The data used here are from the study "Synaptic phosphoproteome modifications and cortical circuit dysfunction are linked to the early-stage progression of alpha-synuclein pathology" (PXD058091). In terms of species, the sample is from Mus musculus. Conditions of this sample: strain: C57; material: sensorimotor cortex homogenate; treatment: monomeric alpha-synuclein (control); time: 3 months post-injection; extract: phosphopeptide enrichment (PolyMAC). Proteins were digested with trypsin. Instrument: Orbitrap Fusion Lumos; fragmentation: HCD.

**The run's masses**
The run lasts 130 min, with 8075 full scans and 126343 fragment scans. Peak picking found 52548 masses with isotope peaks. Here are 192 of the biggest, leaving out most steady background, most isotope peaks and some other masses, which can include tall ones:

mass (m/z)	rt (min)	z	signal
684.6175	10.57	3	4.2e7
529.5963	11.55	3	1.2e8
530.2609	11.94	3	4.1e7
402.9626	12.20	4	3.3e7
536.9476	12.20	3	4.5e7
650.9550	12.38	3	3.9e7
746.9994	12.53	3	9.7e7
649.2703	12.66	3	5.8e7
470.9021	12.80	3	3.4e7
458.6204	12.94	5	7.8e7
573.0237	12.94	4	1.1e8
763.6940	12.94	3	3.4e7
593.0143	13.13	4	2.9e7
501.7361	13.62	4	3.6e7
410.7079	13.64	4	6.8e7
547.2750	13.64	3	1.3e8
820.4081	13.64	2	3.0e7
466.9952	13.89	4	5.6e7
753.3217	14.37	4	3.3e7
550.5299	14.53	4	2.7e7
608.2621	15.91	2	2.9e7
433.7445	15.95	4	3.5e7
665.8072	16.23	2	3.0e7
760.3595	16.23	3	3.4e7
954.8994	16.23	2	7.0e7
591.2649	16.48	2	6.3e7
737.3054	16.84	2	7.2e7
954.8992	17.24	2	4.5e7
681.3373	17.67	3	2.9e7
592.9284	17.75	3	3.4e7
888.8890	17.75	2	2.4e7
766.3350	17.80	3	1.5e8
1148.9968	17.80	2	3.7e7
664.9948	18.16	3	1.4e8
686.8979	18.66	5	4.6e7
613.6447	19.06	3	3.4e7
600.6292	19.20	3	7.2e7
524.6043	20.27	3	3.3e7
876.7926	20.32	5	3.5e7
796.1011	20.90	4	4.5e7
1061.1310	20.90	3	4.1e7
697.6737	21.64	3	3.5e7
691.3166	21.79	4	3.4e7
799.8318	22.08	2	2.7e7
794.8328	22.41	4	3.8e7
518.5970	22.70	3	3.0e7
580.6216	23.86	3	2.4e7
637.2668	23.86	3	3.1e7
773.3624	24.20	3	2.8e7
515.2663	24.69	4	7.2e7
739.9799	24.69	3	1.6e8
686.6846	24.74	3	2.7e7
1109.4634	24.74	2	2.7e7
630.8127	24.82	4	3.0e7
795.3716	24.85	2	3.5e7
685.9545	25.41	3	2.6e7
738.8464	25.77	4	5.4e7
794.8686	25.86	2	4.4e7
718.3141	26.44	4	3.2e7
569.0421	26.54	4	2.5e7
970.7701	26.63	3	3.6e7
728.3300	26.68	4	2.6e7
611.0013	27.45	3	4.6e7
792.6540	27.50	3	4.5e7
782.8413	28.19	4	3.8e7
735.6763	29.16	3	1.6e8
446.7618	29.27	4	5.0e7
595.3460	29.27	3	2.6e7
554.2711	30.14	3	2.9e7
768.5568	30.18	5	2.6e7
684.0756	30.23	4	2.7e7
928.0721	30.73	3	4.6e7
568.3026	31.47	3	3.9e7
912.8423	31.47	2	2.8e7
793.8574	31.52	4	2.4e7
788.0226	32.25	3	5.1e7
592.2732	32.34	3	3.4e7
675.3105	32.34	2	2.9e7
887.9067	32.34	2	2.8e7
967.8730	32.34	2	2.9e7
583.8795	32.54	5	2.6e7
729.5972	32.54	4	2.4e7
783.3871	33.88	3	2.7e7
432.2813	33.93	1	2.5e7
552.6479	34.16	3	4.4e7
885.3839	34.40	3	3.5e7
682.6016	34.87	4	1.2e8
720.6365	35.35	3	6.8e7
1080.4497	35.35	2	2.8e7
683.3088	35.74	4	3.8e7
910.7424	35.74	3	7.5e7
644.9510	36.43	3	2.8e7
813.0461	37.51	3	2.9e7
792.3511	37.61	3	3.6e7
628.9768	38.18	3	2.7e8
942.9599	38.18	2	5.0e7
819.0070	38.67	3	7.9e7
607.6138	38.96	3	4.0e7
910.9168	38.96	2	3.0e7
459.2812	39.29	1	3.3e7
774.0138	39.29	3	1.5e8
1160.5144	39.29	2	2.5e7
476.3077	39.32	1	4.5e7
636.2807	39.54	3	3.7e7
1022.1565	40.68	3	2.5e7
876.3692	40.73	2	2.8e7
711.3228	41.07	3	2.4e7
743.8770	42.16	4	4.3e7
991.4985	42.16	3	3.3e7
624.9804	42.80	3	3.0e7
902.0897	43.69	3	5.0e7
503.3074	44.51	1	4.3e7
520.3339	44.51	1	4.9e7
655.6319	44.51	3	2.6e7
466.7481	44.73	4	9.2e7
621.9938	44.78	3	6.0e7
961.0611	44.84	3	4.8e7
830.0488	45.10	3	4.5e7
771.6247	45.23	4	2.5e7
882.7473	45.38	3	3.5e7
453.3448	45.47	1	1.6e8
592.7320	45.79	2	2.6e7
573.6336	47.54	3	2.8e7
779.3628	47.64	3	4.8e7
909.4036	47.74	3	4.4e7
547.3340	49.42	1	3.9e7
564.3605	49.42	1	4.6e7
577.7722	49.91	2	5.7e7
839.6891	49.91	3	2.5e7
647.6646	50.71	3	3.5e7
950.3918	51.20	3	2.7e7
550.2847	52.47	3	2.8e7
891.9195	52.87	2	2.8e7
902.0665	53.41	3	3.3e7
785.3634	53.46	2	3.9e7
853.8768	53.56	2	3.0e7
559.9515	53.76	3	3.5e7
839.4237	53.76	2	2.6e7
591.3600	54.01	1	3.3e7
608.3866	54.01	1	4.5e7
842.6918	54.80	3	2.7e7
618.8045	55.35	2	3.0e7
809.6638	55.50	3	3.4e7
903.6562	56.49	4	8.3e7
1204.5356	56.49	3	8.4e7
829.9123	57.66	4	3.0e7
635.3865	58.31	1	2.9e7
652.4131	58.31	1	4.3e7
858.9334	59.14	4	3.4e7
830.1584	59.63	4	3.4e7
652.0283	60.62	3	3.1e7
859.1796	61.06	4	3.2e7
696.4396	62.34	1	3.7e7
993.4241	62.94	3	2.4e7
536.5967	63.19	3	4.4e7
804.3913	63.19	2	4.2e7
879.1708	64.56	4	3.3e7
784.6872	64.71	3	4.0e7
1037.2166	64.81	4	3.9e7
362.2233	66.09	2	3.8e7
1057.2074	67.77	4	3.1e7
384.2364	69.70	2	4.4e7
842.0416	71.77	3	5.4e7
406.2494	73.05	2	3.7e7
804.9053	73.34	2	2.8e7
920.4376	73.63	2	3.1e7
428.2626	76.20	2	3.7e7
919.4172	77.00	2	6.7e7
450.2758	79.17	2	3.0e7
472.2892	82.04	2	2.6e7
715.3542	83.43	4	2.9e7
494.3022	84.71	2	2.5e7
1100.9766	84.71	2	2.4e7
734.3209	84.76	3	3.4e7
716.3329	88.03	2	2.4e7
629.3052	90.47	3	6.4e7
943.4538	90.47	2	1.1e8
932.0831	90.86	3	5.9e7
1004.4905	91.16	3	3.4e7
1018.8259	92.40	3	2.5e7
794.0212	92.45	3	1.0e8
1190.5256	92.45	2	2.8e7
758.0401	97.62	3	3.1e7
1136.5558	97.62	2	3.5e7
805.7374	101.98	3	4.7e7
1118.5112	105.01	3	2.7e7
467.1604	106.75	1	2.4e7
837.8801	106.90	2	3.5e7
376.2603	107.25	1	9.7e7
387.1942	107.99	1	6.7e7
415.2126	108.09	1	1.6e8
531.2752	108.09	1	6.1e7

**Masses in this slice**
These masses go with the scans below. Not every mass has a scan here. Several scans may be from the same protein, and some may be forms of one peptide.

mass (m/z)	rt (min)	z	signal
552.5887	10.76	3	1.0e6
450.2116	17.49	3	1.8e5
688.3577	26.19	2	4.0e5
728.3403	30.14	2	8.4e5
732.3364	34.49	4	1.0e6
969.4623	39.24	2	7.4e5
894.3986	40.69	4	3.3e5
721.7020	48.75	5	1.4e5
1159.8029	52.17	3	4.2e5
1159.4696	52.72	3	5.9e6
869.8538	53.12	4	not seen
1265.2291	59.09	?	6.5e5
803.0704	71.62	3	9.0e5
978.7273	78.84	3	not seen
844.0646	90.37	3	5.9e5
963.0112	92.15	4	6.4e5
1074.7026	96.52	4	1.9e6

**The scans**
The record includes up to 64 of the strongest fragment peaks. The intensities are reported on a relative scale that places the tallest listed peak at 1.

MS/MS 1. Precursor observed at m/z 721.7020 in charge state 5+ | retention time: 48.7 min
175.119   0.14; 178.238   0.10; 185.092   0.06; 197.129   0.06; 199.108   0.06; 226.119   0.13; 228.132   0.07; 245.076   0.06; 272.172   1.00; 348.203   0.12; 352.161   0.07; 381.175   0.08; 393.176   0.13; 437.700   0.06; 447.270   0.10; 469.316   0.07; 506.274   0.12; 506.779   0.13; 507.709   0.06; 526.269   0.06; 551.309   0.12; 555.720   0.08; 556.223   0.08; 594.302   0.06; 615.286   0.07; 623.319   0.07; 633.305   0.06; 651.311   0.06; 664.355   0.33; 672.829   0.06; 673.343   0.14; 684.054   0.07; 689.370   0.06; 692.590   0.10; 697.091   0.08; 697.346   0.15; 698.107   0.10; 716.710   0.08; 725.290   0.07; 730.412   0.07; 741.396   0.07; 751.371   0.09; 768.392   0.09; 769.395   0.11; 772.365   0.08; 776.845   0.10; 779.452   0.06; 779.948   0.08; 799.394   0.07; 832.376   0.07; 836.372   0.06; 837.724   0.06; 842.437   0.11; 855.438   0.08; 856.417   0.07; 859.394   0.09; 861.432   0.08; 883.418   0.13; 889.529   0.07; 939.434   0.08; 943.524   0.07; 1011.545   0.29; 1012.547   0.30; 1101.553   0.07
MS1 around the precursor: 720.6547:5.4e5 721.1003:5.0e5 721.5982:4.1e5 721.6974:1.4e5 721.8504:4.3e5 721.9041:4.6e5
Peak identities: 175.119 y1 +R, 272.172 y2 +P, 623.319 y5 +VHD, 469.316 b4, 889.529 b8, 551.309 b10 2+ +PD, 664.355 b12 2+ +PE, 352.161 int(VHD), 633.305 int(PVSHPD)
Best candidate: KVQIPVSHPDPEPVS[+79.9663]DNEDDSY[+79.9663]DEEVHDPR (0.25); or KVQIPVSHPDPEPVSDNEDDS[+79.9663]Y[+79.9663]DEEVHDPR (0.20); or KVQIPVSHPDPEPVS[+79.9663]DNEDDS[+79.9663]YDEEVHDPR (0.15)

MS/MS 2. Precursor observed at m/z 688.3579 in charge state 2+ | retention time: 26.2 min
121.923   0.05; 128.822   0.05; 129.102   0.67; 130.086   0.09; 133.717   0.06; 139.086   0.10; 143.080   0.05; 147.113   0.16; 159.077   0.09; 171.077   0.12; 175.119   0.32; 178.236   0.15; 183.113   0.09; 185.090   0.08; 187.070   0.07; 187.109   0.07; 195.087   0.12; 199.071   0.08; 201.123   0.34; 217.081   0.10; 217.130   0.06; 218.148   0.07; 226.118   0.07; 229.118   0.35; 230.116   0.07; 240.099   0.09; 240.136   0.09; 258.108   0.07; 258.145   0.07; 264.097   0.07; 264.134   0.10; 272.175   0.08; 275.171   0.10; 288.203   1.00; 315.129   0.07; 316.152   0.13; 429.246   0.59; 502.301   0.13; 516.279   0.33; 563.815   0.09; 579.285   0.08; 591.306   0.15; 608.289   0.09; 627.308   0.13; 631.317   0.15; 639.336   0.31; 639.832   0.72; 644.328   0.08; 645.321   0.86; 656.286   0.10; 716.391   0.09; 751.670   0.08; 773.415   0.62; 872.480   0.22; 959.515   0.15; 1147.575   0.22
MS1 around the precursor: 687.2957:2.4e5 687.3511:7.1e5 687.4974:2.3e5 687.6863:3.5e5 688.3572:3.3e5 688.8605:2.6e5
Peak identities: 147.113 y1 +K, 218.148 y2 +A, 275.171 y3 +G, 429.246 y5 +PG, 516.279 y6 +S, 716.391 y8 +SI, 773.415 y9 +G, 872.480 y10 +V, 959.515 y11 +S, 229.118 b2 +VE, 316.152 b3 +S, 129.102 y1-H2O, 130.086 y1-NH3, 258.145 y3-NH3, 201.123 a2
Best candidate: VESTSVGSISPGGAK (0.99)

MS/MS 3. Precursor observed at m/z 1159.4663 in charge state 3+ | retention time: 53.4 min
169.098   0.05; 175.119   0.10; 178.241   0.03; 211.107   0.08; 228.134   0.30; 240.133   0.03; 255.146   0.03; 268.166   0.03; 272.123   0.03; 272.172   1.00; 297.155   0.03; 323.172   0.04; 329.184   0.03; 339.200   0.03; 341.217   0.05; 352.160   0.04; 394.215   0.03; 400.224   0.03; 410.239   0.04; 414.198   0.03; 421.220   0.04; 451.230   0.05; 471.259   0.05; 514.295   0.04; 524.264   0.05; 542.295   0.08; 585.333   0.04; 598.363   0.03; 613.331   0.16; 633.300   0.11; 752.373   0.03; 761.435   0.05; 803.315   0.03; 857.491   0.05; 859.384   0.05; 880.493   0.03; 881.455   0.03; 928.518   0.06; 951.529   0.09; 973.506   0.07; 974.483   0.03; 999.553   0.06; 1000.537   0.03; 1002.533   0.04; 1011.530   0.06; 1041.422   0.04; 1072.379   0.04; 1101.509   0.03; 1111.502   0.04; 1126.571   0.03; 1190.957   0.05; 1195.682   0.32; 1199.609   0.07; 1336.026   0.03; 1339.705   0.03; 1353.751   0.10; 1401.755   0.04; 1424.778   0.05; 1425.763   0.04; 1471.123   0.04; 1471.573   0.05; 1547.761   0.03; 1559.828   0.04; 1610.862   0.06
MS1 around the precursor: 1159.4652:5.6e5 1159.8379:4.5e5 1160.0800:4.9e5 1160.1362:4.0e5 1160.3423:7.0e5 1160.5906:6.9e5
Peak identities: 175.119 y1 +R, 272.172 y2 +P, 524.264 y4 +HD, 752.373 y6 +EV, 228.134 b2 +VQ, 341.217 b3 +I, 761.435 b7, 973.506 b9 +PD, 1199.609 b11 +PE, 255.146 y2-NH3, 211.107 b2-NH3, 339.200 int(QIP), 352.160 int(VHD), 421.220 int(PVSH), 633.300 int(PVSHPD)
Best candidate: VQIPVSHPDPEPVS[+79.9663]DNEDDSY[+79.9663]DEEVHDPR (0.30); or VQIPVSHPDPEPVSDNEDDS[+79.9663]Y[+79.9663]DEEVHDPR (0.30); or VQIPVSHPDPEPVS[+79.9663]DNEDDS[+79.9663]YDEEVHDPR (0.30)

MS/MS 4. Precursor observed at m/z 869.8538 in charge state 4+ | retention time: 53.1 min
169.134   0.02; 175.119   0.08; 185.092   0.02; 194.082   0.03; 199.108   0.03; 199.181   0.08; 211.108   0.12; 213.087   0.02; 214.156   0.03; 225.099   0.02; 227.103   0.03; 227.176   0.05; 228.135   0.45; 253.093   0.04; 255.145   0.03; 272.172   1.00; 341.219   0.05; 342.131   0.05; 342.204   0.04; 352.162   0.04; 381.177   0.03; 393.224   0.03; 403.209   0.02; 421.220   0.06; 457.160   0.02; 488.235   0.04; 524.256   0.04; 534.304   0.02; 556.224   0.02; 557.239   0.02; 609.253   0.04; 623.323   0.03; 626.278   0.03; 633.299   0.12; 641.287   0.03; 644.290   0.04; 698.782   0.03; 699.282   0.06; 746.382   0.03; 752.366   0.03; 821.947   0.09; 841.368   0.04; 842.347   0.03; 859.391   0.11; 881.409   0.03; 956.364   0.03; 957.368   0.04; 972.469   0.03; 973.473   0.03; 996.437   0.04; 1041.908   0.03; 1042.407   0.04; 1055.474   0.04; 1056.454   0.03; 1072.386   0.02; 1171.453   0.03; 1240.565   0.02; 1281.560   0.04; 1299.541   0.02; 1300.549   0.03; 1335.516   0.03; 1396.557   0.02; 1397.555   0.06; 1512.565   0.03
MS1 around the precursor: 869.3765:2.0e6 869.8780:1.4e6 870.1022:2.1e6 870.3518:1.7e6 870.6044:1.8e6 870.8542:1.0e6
Peak identities: 175.119 y1 +R, 272.172 y2 +P, 524.256 y4 +HD, 623.323 y5 +V, 752.366 y6 +E, 881.409 y7 +E, 996.437 y8 +D, 228.135 b2 +VQ, 341.219 b3 +I, 255.145 y2-NH3, 211.108 b2-NH3, 185.092 int(PD-CO), 199.108 int(PE-CO), 213.087 int(PD), 225.099 int(HD-CO), 227.103 int(PE), 253.093 int(HD), 342.131 int(DPE), 352.162 int(VHD)
Best candidate: VQIPVS[+79.9663]HPDPEPVS[+79.9663]DNEDDSYDEEVHDPR (0.35); or VQIPVS[+79.9663]HPDPEPVSDNEDDS[+79.9663]YDEEVHDPR (0.30); or VQIPVSHPDPEPVS[+79.9663]DNEDDS[+79.9663]YDEEVHDPR (0.10); or VQIPVSHPDPEPVS[+79.9663]DNEDDSY[+79.9663]DEEVHDPR (0.05)

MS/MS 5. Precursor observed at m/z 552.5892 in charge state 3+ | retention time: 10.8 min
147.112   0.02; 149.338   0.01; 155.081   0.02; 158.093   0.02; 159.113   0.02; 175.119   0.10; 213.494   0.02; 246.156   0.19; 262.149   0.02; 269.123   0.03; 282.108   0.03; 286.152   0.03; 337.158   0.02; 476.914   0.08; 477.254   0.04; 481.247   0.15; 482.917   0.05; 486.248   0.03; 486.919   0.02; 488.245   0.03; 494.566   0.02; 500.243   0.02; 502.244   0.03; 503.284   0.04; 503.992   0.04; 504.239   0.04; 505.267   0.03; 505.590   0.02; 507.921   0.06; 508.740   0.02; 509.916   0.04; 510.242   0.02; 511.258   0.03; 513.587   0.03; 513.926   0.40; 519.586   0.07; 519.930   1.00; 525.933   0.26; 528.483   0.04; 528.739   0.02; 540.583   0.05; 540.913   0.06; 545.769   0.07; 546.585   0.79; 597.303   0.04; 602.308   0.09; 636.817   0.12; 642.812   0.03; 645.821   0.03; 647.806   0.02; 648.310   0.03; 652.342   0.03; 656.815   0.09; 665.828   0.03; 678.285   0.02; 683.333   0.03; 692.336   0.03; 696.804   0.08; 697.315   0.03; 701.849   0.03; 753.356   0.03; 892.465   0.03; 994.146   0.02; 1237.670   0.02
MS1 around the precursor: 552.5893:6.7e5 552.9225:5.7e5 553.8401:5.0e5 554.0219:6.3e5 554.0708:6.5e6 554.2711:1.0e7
Peak identities: 175.119 y1 +R, 246.156 y2 +A, 481.247 y8 2+, 545.769 y9 2+ +E, 602.308 y10 2+ +L, 286.152 b2 +ER, 158.093 y1-NH3, 636.817 y11-H3PO4 2+, 269.123 b2-NH3, 597.303 b5-H3PO4, 656.815 b11-H3PO4 2+, 696.804 b11-H2O 2+, 692.336 b12-H3PO4 2+, 519.930 precursor-H3PO4 3+, 546.585 precursor-H2O 3+
Best candidate: ERS[+79.9663]LESSQRQEAR (0.99)

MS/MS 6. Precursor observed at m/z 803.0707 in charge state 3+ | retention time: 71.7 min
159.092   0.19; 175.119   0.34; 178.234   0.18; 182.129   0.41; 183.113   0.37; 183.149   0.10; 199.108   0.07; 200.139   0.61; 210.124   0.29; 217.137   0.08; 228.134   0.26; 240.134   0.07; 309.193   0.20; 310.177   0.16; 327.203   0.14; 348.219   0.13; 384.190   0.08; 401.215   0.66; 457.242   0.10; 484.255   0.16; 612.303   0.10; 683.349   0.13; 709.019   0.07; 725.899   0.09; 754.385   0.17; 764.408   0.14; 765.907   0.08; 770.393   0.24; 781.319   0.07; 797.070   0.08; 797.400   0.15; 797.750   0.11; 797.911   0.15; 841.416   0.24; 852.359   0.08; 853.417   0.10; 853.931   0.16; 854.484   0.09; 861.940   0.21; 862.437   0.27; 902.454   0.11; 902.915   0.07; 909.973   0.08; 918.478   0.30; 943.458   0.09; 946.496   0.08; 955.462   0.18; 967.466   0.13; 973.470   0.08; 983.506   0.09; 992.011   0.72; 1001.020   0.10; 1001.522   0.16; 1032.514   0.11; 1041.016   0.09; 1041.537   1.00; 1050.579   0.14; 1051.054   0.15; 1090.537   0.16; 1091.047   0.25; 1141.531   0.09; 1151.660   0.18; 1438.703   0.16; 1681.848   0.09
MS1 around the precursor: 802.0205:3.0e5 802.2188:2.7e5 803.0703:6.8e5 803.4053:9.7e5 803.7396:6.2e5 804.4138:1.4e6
Peak identities: 175.119 y1 +R, 401.215 y3 +PE, 781.319 y6 +AQT[+79.9663], 852.359 y7 +A, 967.466 y16 2+, 1090.537 y18 2+ +VF, 228.134 b2 +QV, 327.203 b3 +V, 384.190 y3-NH3, 484.255 y4-H3PO4, 683.349 y6-H3PO4, 754.385 y7-H3PO4, 841.416 y8-H3PO4, 955.462 y9-H3PO4, 1141.531 y10-H3PO4, 1438.703 y13-H3PO4, 797.911 y14-H3PO4 2+, 861.940 y15-H3PO4 2+, 918.478 y16-H3PO4 2+, 992.011 y17-H3PO4 2+, 210.124 b2-H2O, 309.193 b3-H2O, 310.177 b3-NH3, 457.242 b4-NH3, 854.484 b7-NH3, 1151.660 b10-NH3, 725.899 b12-H2O 2+, 200.139 a2, 797.070 precursor-H2O 3+, 797.400 precursor-NH3 3+, 159.092 immonium W, 862.437 y15-H3PO4 2+ M+1, 1091.047 y18 2+ M+1
Best candidate: QVVFLQRPVTWNSAAQT[+79.9663]PER (0.99)

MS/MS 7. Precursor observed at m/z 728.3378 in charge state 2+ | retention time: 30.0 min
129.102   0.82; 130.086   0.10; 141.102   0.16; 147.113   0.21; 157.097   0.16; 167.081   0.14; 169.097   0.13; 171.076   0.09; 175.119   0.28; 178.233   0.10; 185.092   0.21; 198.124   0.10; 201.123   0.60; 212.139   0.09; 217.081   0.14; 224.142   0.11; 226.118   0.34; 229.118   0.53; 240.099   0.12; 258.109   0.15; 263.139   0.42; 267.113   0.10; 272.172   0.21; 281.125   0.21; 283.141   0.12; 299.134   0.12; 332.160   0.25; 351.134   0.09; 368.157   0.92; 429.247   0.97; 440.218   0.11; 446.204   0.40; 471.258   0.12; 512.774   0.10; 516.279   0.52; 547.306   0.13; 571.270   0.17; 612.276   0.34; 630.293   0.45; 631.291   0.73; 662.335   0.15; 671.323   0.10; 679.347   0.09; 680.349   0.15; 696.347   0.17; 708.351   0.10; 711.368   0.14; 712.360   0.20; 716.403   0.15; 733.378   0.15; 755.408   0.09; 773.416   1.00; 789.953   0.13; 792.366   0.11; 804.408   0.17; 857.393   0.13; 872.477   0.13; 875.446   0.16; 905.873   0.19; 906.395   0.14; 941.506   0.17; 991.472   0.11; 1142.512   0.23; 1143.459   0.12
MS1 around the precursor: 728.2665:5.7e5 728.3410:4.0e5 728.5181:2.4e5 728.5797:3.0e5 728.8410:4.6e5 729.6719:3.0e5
Relative to scan 2, the neutral mass is about 79.96 Da heavier. Shared peaks include that scan's b2, y1, y5, y6, y8, y9 and y10.
Peak identities: 147.113 y1 +K, 429.247 y5, 516.279 y6 +S, 716.403 y8 +SI, 773.416 y9 +G, 872.477 y10 +V, 229.118 b2 +VE, 129.102 y1-H2O, 130.086 y1-NH3, 755.408 y9-H2O, 941.506 y11-H3PO4, 471.258 y11-H3PO4 2+, 201.123 a2, 679.347 precursor-H3PO4 2+, 283.141 int(PGGA), 299.134 int(SPGG)
Best candidate: VESTS[+79.9663]VGSISPGGAK (0.80); or VES[+79.9663]TSVGSISPGGAK (0.05)

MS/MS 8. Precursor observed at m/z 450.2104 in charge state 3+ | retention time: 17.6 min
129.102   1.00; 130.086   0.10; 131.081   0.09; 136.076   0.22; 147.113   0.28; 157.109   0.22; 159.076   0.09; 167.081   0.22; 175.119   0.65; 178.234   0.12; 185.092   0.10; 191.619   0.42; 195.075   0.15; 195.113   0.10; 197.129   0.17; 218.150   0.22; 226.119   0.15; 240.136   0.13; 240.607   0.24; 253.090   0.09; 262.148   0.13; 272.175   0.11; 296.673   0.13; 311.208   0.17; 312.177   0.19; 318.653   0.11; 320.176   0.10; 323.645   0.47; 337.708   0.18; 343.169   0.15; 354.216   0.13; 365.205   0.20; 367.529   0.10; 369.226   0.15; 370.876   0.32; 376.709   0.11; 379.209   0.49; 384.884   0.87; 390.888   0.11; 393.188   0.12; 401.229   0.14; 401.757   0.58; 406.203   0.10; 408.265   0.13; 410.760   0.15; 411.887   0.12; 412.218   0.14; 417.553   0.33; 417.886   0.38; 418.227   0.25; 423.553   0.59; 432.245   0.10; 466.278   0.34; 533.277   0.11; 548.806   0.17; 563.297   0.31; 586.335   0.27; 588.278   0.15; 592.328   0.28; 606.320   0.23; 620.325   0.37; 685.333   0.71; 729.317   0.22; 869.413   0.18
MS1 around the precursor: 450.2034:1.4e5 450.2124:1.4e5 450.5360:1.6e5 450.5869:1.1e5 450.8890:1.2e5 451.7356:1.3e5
Peak identities: 175.119 y1 +R, 262.148 y2 +S, 588.278 y4 +YY, 685.333 y5 +P, 343.169 y5 2+, 869.413 y7 +PS, 157.109 b2 2+ +RR, 240.607 b3 2+ +S[+79.9663], 191.619 b3-H3PO4 2+, 323.645 b5-H2O 2+, 417.553 precursor-H3PO4 3+, 136.076 immonium Y, 417.886 precursor-H3PO4 3+ M+1
Best candidate: RRS[+79.9663]PSPYYSR (0.98)

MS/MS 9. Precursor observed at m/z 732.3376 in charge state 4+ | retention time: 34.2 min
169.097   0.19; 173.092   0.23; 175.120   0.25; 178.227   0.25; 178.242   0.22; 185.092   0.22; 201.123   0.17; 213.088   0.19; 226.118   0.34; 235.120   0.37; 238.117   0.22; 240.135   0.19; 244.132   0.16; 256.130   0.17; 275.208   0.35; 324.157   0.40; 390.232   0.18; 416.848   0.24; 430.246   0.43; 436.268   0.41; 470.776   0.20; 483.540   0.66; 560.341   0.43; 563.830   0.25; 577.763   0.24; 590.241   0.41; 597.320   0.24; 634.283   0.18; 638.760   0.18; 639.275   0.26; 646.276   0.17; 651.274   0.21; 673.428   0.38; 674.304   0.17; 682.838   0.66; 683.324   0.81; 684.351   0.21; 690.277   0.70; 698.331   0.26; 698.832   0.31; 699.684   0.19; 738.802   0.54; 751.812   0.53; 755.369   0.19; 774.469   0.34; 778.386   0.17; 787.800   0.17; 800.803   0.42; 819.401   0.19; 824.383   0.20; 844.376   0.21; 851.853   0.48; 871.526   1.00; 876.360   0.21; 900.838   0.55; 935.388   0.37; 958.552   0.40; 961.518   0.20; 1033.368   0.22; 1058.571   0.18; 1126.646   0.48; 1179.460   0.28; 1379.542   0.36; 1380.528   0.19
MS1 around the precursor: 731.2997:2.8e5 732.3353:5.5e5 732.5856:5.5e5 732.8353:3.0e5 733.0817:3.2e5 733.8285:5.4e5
Peak identities: 275.208 y2 +KK, 390.232 y3 +D, 560.341 y5 +GL, 673.428 y6 +I, 774.469 y7 +T, 871.526 y8 +P, 436.268 y8 2+, 958.552 y9 +S, 1126.646 y11 +PA, 563.830 y11 2+, 651.274 b6, 787.800 b14 2+, 900.838 b16 2+ +PE, 470.776 y9-H2O 2+, 1379.542 b13-H3PO4, 690.277 b13-H3PO4 2+, 738.802 b14-H3PO4 2+, 851.853 b16-H3PO4 2+, 173.092 a2, 238.117 int(PAS-H2O), 256.130 int(PAS), 324.157 int(PPE), 597.320 int(PTIGLD)
Best candidate: AEPHSEDDSRDAS[+79.9663]PPEPASPTIGLDKK (0.65); or AEPHSEDDS[+79.9663]RDASPPEPASPTIGLDKK (0.20)

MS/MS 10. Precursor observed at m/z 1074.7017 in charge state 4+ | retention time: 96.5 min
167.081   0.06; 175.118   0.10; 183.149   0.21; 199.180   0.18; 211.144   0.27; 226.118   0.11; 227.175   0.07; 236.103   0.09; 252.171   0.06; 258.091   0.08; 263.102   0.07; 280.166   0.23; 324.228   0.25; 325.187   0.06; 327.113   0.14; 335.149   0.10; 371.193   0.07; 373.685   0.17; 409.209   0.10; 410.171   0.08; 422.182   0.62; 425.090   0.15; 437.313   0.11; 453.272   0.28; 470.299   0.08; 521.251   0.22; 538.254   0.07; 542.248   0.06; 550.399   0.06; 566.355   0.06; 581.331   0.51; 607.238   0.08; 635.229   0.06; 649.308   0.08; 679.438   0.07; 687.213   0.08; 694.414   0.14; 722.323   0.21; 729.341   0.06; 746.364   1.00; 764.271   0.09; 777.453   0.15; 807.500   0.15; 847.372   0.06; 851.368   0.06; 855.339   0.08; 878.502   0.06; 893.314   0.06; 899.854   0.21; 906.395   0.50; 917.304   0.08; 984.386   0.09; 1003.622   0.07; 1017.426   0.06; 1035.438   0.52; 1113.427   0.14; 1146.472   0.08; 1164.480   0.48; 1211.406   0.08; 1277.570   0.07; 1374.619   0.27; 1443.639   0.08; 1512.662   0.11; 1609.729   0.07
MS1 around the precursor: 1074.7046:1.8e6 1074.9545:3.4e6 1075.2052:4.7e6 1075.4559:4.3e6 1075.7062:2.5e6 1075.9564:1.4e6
Peak identities: 175.118 y1 +R, 335.149 y2 +C[+57.0215], 422.182 y3 +S, 521.251 y4 +V, 649.308 y5 +Q, 746.364 y6 +P, 373.685 y6 2+, 906.395 y7 +C[+57.0215], 1035.438 y8 +E, 1164.480 y9 +E, 1277.570 y10 +L, 1374.619 y11 +P, 899.854 y14 2+ +PC[+57.0215]S[+79.9663], 227.175 b2 +LI, 324.228 b3 +P, 437.313 b4 +L, 550.399 b5 +L, 679.438 b6 +E, 807.500 b7 +Q, 1003.622 b9 +PV, 729.341 y6-NH3, 1017.426 y8-H2O, 1146.472 y9-H2O, 1443.639 y12-H3PO4, 722.323 y12-H3PO4 2+, 199.180 a2, 183.149 int(IP-CO), 211.144 int(IP), 226.118 int(QP), 258.091 int(PC[+57.0215]), 263.102 int(FD), 325.187 int(QPV), 371.193 int(LEQ), 410.171 int(FFD), 425.090 int(PC[+57.0215]S[+79.9663]), 453.272 int(PLLE), 542.248 int(PVTED), 581.331 int(PLLEQ), 635.229 int(PC[+57.0215]S[+79.9663]PL), 764.271 int(PC[+57.0215]S[+79.9663]PLE)
Best candidate: LIPLLEQPVTEDDS[+79.9663]EEEFFDAPC[+57.0215]S[+79.9663]PLEEC[+57.0215]PQVSC[+57.0215]R (0.70); or LIPLLEQPVT[+79.9663]EDDSEEEFFDAPC[+57.0215]S[+79.9663]PLEEC[+57.0215]PQVSC[+57.0215]R (0.30)

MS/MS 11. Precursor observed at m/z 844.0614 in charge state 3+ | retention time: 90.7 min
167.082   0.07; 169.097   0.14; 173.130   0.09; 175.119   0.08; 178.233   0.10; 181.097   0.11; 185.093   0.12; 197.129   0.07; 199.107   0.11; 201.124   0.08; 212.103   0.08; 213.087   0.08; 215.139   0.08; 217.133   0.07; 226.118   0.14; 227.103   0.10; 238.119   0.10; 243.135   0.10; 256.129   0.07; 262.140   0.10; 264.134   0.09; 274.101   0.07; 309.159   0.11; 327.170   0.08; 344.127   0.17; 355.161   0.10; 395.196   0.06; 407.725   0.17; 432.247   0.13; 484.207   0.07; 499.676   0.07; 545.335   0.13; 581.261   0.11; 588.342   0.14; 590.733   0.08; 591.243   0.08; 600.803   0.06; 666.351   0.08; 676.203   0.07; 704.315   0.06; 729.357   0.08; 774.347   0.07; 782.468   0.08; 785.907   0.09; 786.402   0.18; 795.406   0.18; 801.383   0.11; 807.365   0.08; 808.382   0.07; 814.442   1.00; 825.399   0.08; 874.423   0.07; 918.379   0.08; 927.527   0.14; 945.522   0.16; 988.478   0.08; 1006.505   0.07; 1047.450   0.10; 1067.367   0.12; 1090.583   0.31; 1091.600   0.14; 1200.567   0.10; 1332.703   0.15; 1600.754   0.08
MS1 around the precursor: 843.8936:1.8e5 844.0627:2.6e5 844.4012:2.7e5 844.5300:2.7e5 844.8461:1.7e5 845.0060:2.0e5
Peak identities: 588.342 y5, 814.442 y7 +PE, 407.725 y7 2+, 927.527 y8 +I, 1090.583 y9 +Y, 1332.703 y11 +EI, 918.379 b9, 484.207 b5-H2O, 1067.367 b10-H2O
Best candidate: QNSATESAES[+79.9663]IEIYIPEAQTRL (0.30); or QNS[+79.9663]ATESAESIEIYIPEAQTRL (0.30); or QNSAT[+79.9663]ESAESIEIYIPEAQTRL (0.15); or QNSATES[+79.9663]AESIEIYIPEAQTRL (0.15)

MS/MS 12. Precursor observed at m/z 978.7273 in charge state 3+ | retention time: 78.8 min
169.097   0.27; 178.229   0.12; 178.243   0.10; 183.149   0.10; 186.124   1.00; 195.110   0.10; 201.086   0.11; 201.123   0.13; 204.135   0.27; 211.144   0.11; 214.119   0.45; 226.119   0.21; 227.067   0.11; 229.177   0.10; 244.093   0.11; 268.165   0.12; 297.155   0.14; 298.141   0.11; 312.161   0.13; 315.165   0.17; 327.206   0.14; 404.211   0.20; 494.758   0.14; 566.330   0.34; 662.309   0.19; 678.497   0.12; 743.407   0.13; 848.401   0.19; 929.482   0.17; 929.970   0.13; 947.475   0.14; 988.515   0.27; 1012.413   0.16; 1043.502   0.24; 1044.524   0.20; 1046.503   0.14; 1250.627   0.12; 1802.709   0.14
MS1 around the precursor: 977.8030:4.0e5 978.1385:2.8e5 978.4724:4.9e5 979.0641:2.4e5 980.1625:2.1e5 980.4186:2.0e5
Peak identities: 204.135 y2 +GK, 404.211 y4 +AE, 988.515 y9, 494.758 y9 2+, 214.119 b2 +NV, 327.206 b3 +L, 315.165 y3-H2O, 186.124 a2
Best candidate: NVLSDS[+79.9663]VES[+79.9663]SDDEFFDAREEVAEGK (0.15); or NVLSDS[+79.9663]VESS[+79.9663]DDEFFDAREEVAEGK (0.10); or NVLSDSVES[+79.9663]S[+79.9663]DDEFFDAREEVAEGK (0.10); or NVLS[+79.9663]DSVES[+79.9663]SDDEFFDAREEVAEGK (0.05)

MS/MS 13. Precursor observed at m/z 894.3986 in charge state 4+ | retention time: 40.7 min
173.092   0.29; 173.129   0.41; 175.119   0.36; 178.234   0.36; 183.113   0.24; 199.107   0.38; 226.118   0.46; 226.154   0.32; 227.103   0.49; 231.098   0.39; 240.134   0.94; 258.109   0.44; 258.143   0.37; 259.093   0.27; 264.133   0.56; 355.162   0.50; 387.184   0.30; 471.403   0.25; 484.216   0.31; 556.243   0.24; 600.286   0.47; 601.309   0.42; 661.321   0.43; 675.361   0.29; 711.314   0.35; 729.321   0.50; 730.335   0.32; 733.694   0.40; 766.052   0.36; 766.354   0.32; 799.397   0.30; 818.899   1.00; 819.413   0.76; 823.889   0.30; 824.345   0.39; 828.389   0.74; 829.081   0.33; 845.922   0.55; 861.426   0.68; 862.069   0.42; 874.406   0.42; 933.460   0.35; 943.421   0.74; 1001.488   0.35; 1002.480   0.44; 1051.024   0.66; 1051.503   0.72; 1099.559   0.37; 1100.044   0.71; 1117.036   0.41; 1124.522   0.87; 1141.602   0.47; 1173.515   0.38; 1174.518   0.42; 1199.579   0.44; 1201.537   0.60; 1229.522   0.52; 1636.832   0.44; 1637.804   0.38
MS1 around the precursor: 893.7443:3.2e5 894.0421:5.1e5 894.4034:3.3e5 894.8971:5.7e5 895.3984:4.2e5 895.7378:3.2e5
Peak identities: 175.119 y1 +R, 933.460 y8, 1199.579 y10 +HE, 600.286 y10 2+, 1173.515 y20 2+, 258.109 b2 +EQ, 729.321 b6, 828.389 b7 +V, 943.421 b8 +D, 1229.522 b11 +QSA, 818.899 y15-H3PO4 2+, 1124.522 y20-H3PO4 2+, 711.314 b6-H2O, 355.162 int(PEQ)
Best candidate: EQRGEEVDQSAPEQEQPAT[+79.9663]VSHEEEQASTIR (0.60); or EQRGEEVDQSAPEQEQPATVS[+79.9663]HEEEQASTIR (0.25)

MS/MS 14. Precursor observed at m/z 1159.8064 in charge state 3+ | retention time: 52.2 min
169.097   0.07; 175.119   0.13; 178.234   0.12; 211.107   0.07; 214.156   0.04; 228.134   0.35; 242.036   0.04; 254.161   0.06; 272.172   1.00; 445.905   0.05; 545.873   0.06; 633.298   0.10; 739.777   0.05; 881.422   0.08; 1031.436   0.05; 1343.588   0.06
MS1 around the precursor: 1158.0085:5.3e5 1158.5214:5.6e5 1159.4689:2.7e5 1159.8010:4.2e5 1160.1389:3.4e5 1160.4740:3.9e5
Peak identities: 175.119 y1 +R, 272.172 y2 +P, 881.422 y7, 228.134 b2 +VQ, 254.161 y2-H2O, 211.107 b2-NH3
Best candidate: VQIPVS[+79.9663]HPDPEPVSDNEDDS[+79.9663]YDEEVHDPR as its M+1 isotope (0.20); or VQIPVS[+79.9663]HPDPEPVS[+79.9663]DNEDDSYDEEVHDPR as its M+1 isotope (0.15); or VQIPVSHPDPEPVS[+79.9663]DNEDDS[+79.9663]YDEEVHDPR as its M+1 isotope (0.10)

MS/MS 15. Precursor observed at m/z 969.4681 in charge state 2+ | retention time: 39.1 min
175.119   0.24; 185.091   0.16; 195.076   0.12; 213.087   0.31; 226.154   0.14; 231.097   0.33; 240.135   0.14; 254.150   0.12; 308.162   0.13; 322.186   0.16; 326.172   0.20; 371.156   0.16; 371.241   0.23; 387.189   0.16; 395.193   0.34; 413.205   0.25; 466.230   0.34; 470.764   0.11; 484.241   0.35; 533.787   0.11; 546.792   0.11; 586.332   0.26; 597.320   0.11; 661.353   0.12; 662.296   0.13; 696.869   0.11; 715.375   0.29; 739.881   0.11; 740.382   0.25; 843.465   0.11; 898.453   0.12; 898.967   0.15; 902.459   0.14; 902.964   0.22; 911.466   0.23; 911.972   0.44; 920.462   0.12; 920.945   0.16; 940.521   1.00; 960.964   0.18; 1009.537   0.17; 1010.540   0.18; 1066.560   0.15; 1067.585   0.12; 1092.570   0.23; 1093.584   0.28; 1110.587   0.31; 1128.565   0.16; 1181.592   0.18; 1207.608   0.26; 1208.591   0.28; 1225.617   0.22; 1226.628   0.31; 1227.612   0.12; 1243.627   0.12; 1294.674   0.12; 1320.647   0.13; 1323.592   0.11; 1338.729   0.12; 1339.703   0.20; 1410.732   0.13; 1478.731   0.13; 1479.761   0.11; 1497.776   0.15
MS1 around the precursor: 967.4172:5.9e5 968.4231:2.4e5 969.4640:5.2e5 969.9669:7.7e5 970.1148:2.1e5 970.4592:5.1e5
Peak identities: 175.119 y1 +R, 371.241 y3 +PV, 586.332 y5 +NT, 715.375 y6 +E, 843.465 y7 +K, 940.521 y8 +P, 470.764 y8 2+, 1323.592 y11 +DTS[+79.9663], 662.296 y11 2+, 231.097 b2 +ET, 1009.537 y9-H3PO4, 1110.587 y10-H3PO4, 1225.617 y11-H3PO4, 213.087 b2-H2O, 326.172 b3-H2O, 413.205 b4-H2O, 484.241 b5-H2O, 597.320 b6-H2O, 387.189 int(SAID), 1010.540 y9-H3PO4 M+1, 1226.628 y11-H3PO4 M+1
Best candidate: ETISAIDTS[+79.9663]PKENTPVR (0.98)

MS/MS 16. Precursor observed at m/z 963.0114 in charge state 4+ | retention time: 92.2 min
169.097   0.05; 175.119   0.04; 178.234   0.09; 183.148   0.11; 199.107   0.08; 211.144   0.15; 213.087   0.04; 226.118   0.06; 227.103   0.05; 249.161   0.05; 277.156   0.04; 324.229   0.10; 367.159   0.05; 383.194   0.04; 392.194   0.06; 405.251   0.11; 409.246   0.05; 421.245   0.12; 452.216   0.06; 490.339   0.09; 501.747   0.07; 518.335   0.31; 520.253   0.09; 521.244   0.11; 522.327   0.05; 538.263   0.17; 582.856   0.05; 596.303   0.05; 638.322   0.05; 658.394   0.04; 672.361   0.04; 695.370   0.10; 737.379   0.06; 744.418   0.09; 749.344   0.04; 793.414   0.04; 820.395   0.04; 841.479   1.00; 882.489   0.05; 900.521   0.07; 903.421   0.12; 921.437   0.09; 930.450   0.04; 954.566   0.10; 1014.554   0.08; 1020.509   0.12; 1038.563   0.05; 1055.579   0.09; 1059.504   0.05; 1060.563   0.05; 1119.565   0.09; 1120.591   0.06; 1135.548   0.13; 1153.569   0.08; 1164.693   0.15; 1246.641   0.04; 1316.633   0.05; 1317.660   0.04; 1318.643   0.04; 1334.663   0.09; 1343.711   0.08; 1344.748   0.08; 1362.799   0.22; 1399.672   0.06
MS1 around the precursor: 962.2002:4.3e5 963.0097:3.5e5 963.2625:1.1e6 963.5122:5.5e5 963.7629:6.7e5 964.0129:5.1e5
Peak identities: 744.418 y8, 841.479 y9 +P, 421.245 y9 2+, 954.566 y10 +L, 1164.693 y12 +PL, 582.856 y12 2+, 1362.799 y14 +PT, 1153.569 b11, 538.263 b6-H3PO4, 1055.579 b11-H3PO4, 1135.548 b11-H2O, 324.229 int(PLL), 367.159 int(PGPD), 383.194 int(PPST), 405.251 int(PPPL), 409.246 int(PTPL), 518.335 int(PPPLL), 522.327 int(PTPLL)
Best candidate: AS[+79.9663]PATQPPPLLPPSTPGPDATVVGSAPTPLLPPSATAAVK (0.40); or ASPAT[+79.9663]QPPPLLPPSTPGPDATVVGSAPTPLLPPSATAAVK (0.20)

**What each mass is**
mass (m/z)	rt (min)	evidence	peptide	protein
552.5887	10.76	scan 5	ERS[+79.9663]LESSQRQEAR	Dlgap1
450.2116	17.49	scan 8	RRS[+79.9663]PSPYYSR	Tra2b (or a close relative)
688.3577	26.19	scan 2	VESTSVGSISPGGAK	Epb41l3
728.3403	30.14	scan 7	VESTS[+79.9663]VGSISPGGAK (site uncertain)	Epb41l3
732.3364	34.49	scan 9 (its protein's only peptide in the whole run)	AEPHSEDDSRDAS[+79.9663]PPEPASPTIGLDKK (site uncertain)	Samd14 (rests on one peptide)
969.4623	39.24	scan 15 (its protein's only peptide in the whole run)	ETISAIDTS[+79.9663]PKENTPVR	Shisa6 (rests on one peptide)
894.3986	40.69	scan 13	EQRGEEVDQSAPEQEQPAT[+79.9663]VSHEEEQASTIR (uncertain)	Epb41l3, if the peptide is right
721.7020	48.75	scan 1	KVQIPVSHPDPEPVS[+79.9663]DNEDDSY[+79.9663]DEEVHDPR (only a guess)	Tjp1, if the peptide is right
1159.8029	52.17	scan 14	VQIPVS[+79.9663]HPDPEPVSDNEDDS[+79.9663]YDEEVHDPR as its M+1 isotope (only a guess)	Tjp1, if the peptide is right
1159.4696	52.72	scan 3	VQIPVSHPDPEPVS[+79.9663]DNEDDSY[+79.9663]DEEVHDPR (site uncertain)	Tjp1
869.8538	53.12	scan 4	VQIPVS[+79.9663]HPDPEPVS[+79.9663]DNEDDSYDEEVHDPR (only a guess)	Tjp1, if the peptide is right
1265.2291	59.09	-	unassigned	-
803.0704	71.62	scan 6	QVVFLQRPVTWNSAAQT[+79.9663]PER	Rftn2
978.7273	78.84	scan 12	NVLSDS[+79.9663]VES[+79.9663]SDDEFFDAREEVAEGK (only a guess)	Pitpnm3, if the peptide is right
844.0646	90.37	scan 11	QNSATESAES[+79.9663]IEIYIPEAQTRL (site uncertain)	Dlgap1
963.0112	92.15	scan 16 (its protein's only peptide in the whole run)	AS[+79.9663]PATQPPPLLPPSTPGPDATVVGSAPTPLLPPSATAAVK (only a guess)	Khdrbs1, if the peptide is right (rests on one peptide)
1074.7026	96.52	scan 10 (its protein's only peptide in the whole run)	LIPLLEQPVTEDDS[+79.9663]EEEFFDAPC[+57.0215]S[+79.9663]PLEEC[+57.0215]PQVSC[+57.0215]R (site uncertain)	Vps13a (rests on one peptide)

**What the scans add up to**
- Scans 5 and 11: 2 peptides of Disks large-associated protein 1 (Dlgap1, Q9D415). These scans cover residues 945-957 and 971-992 of its 992 residues.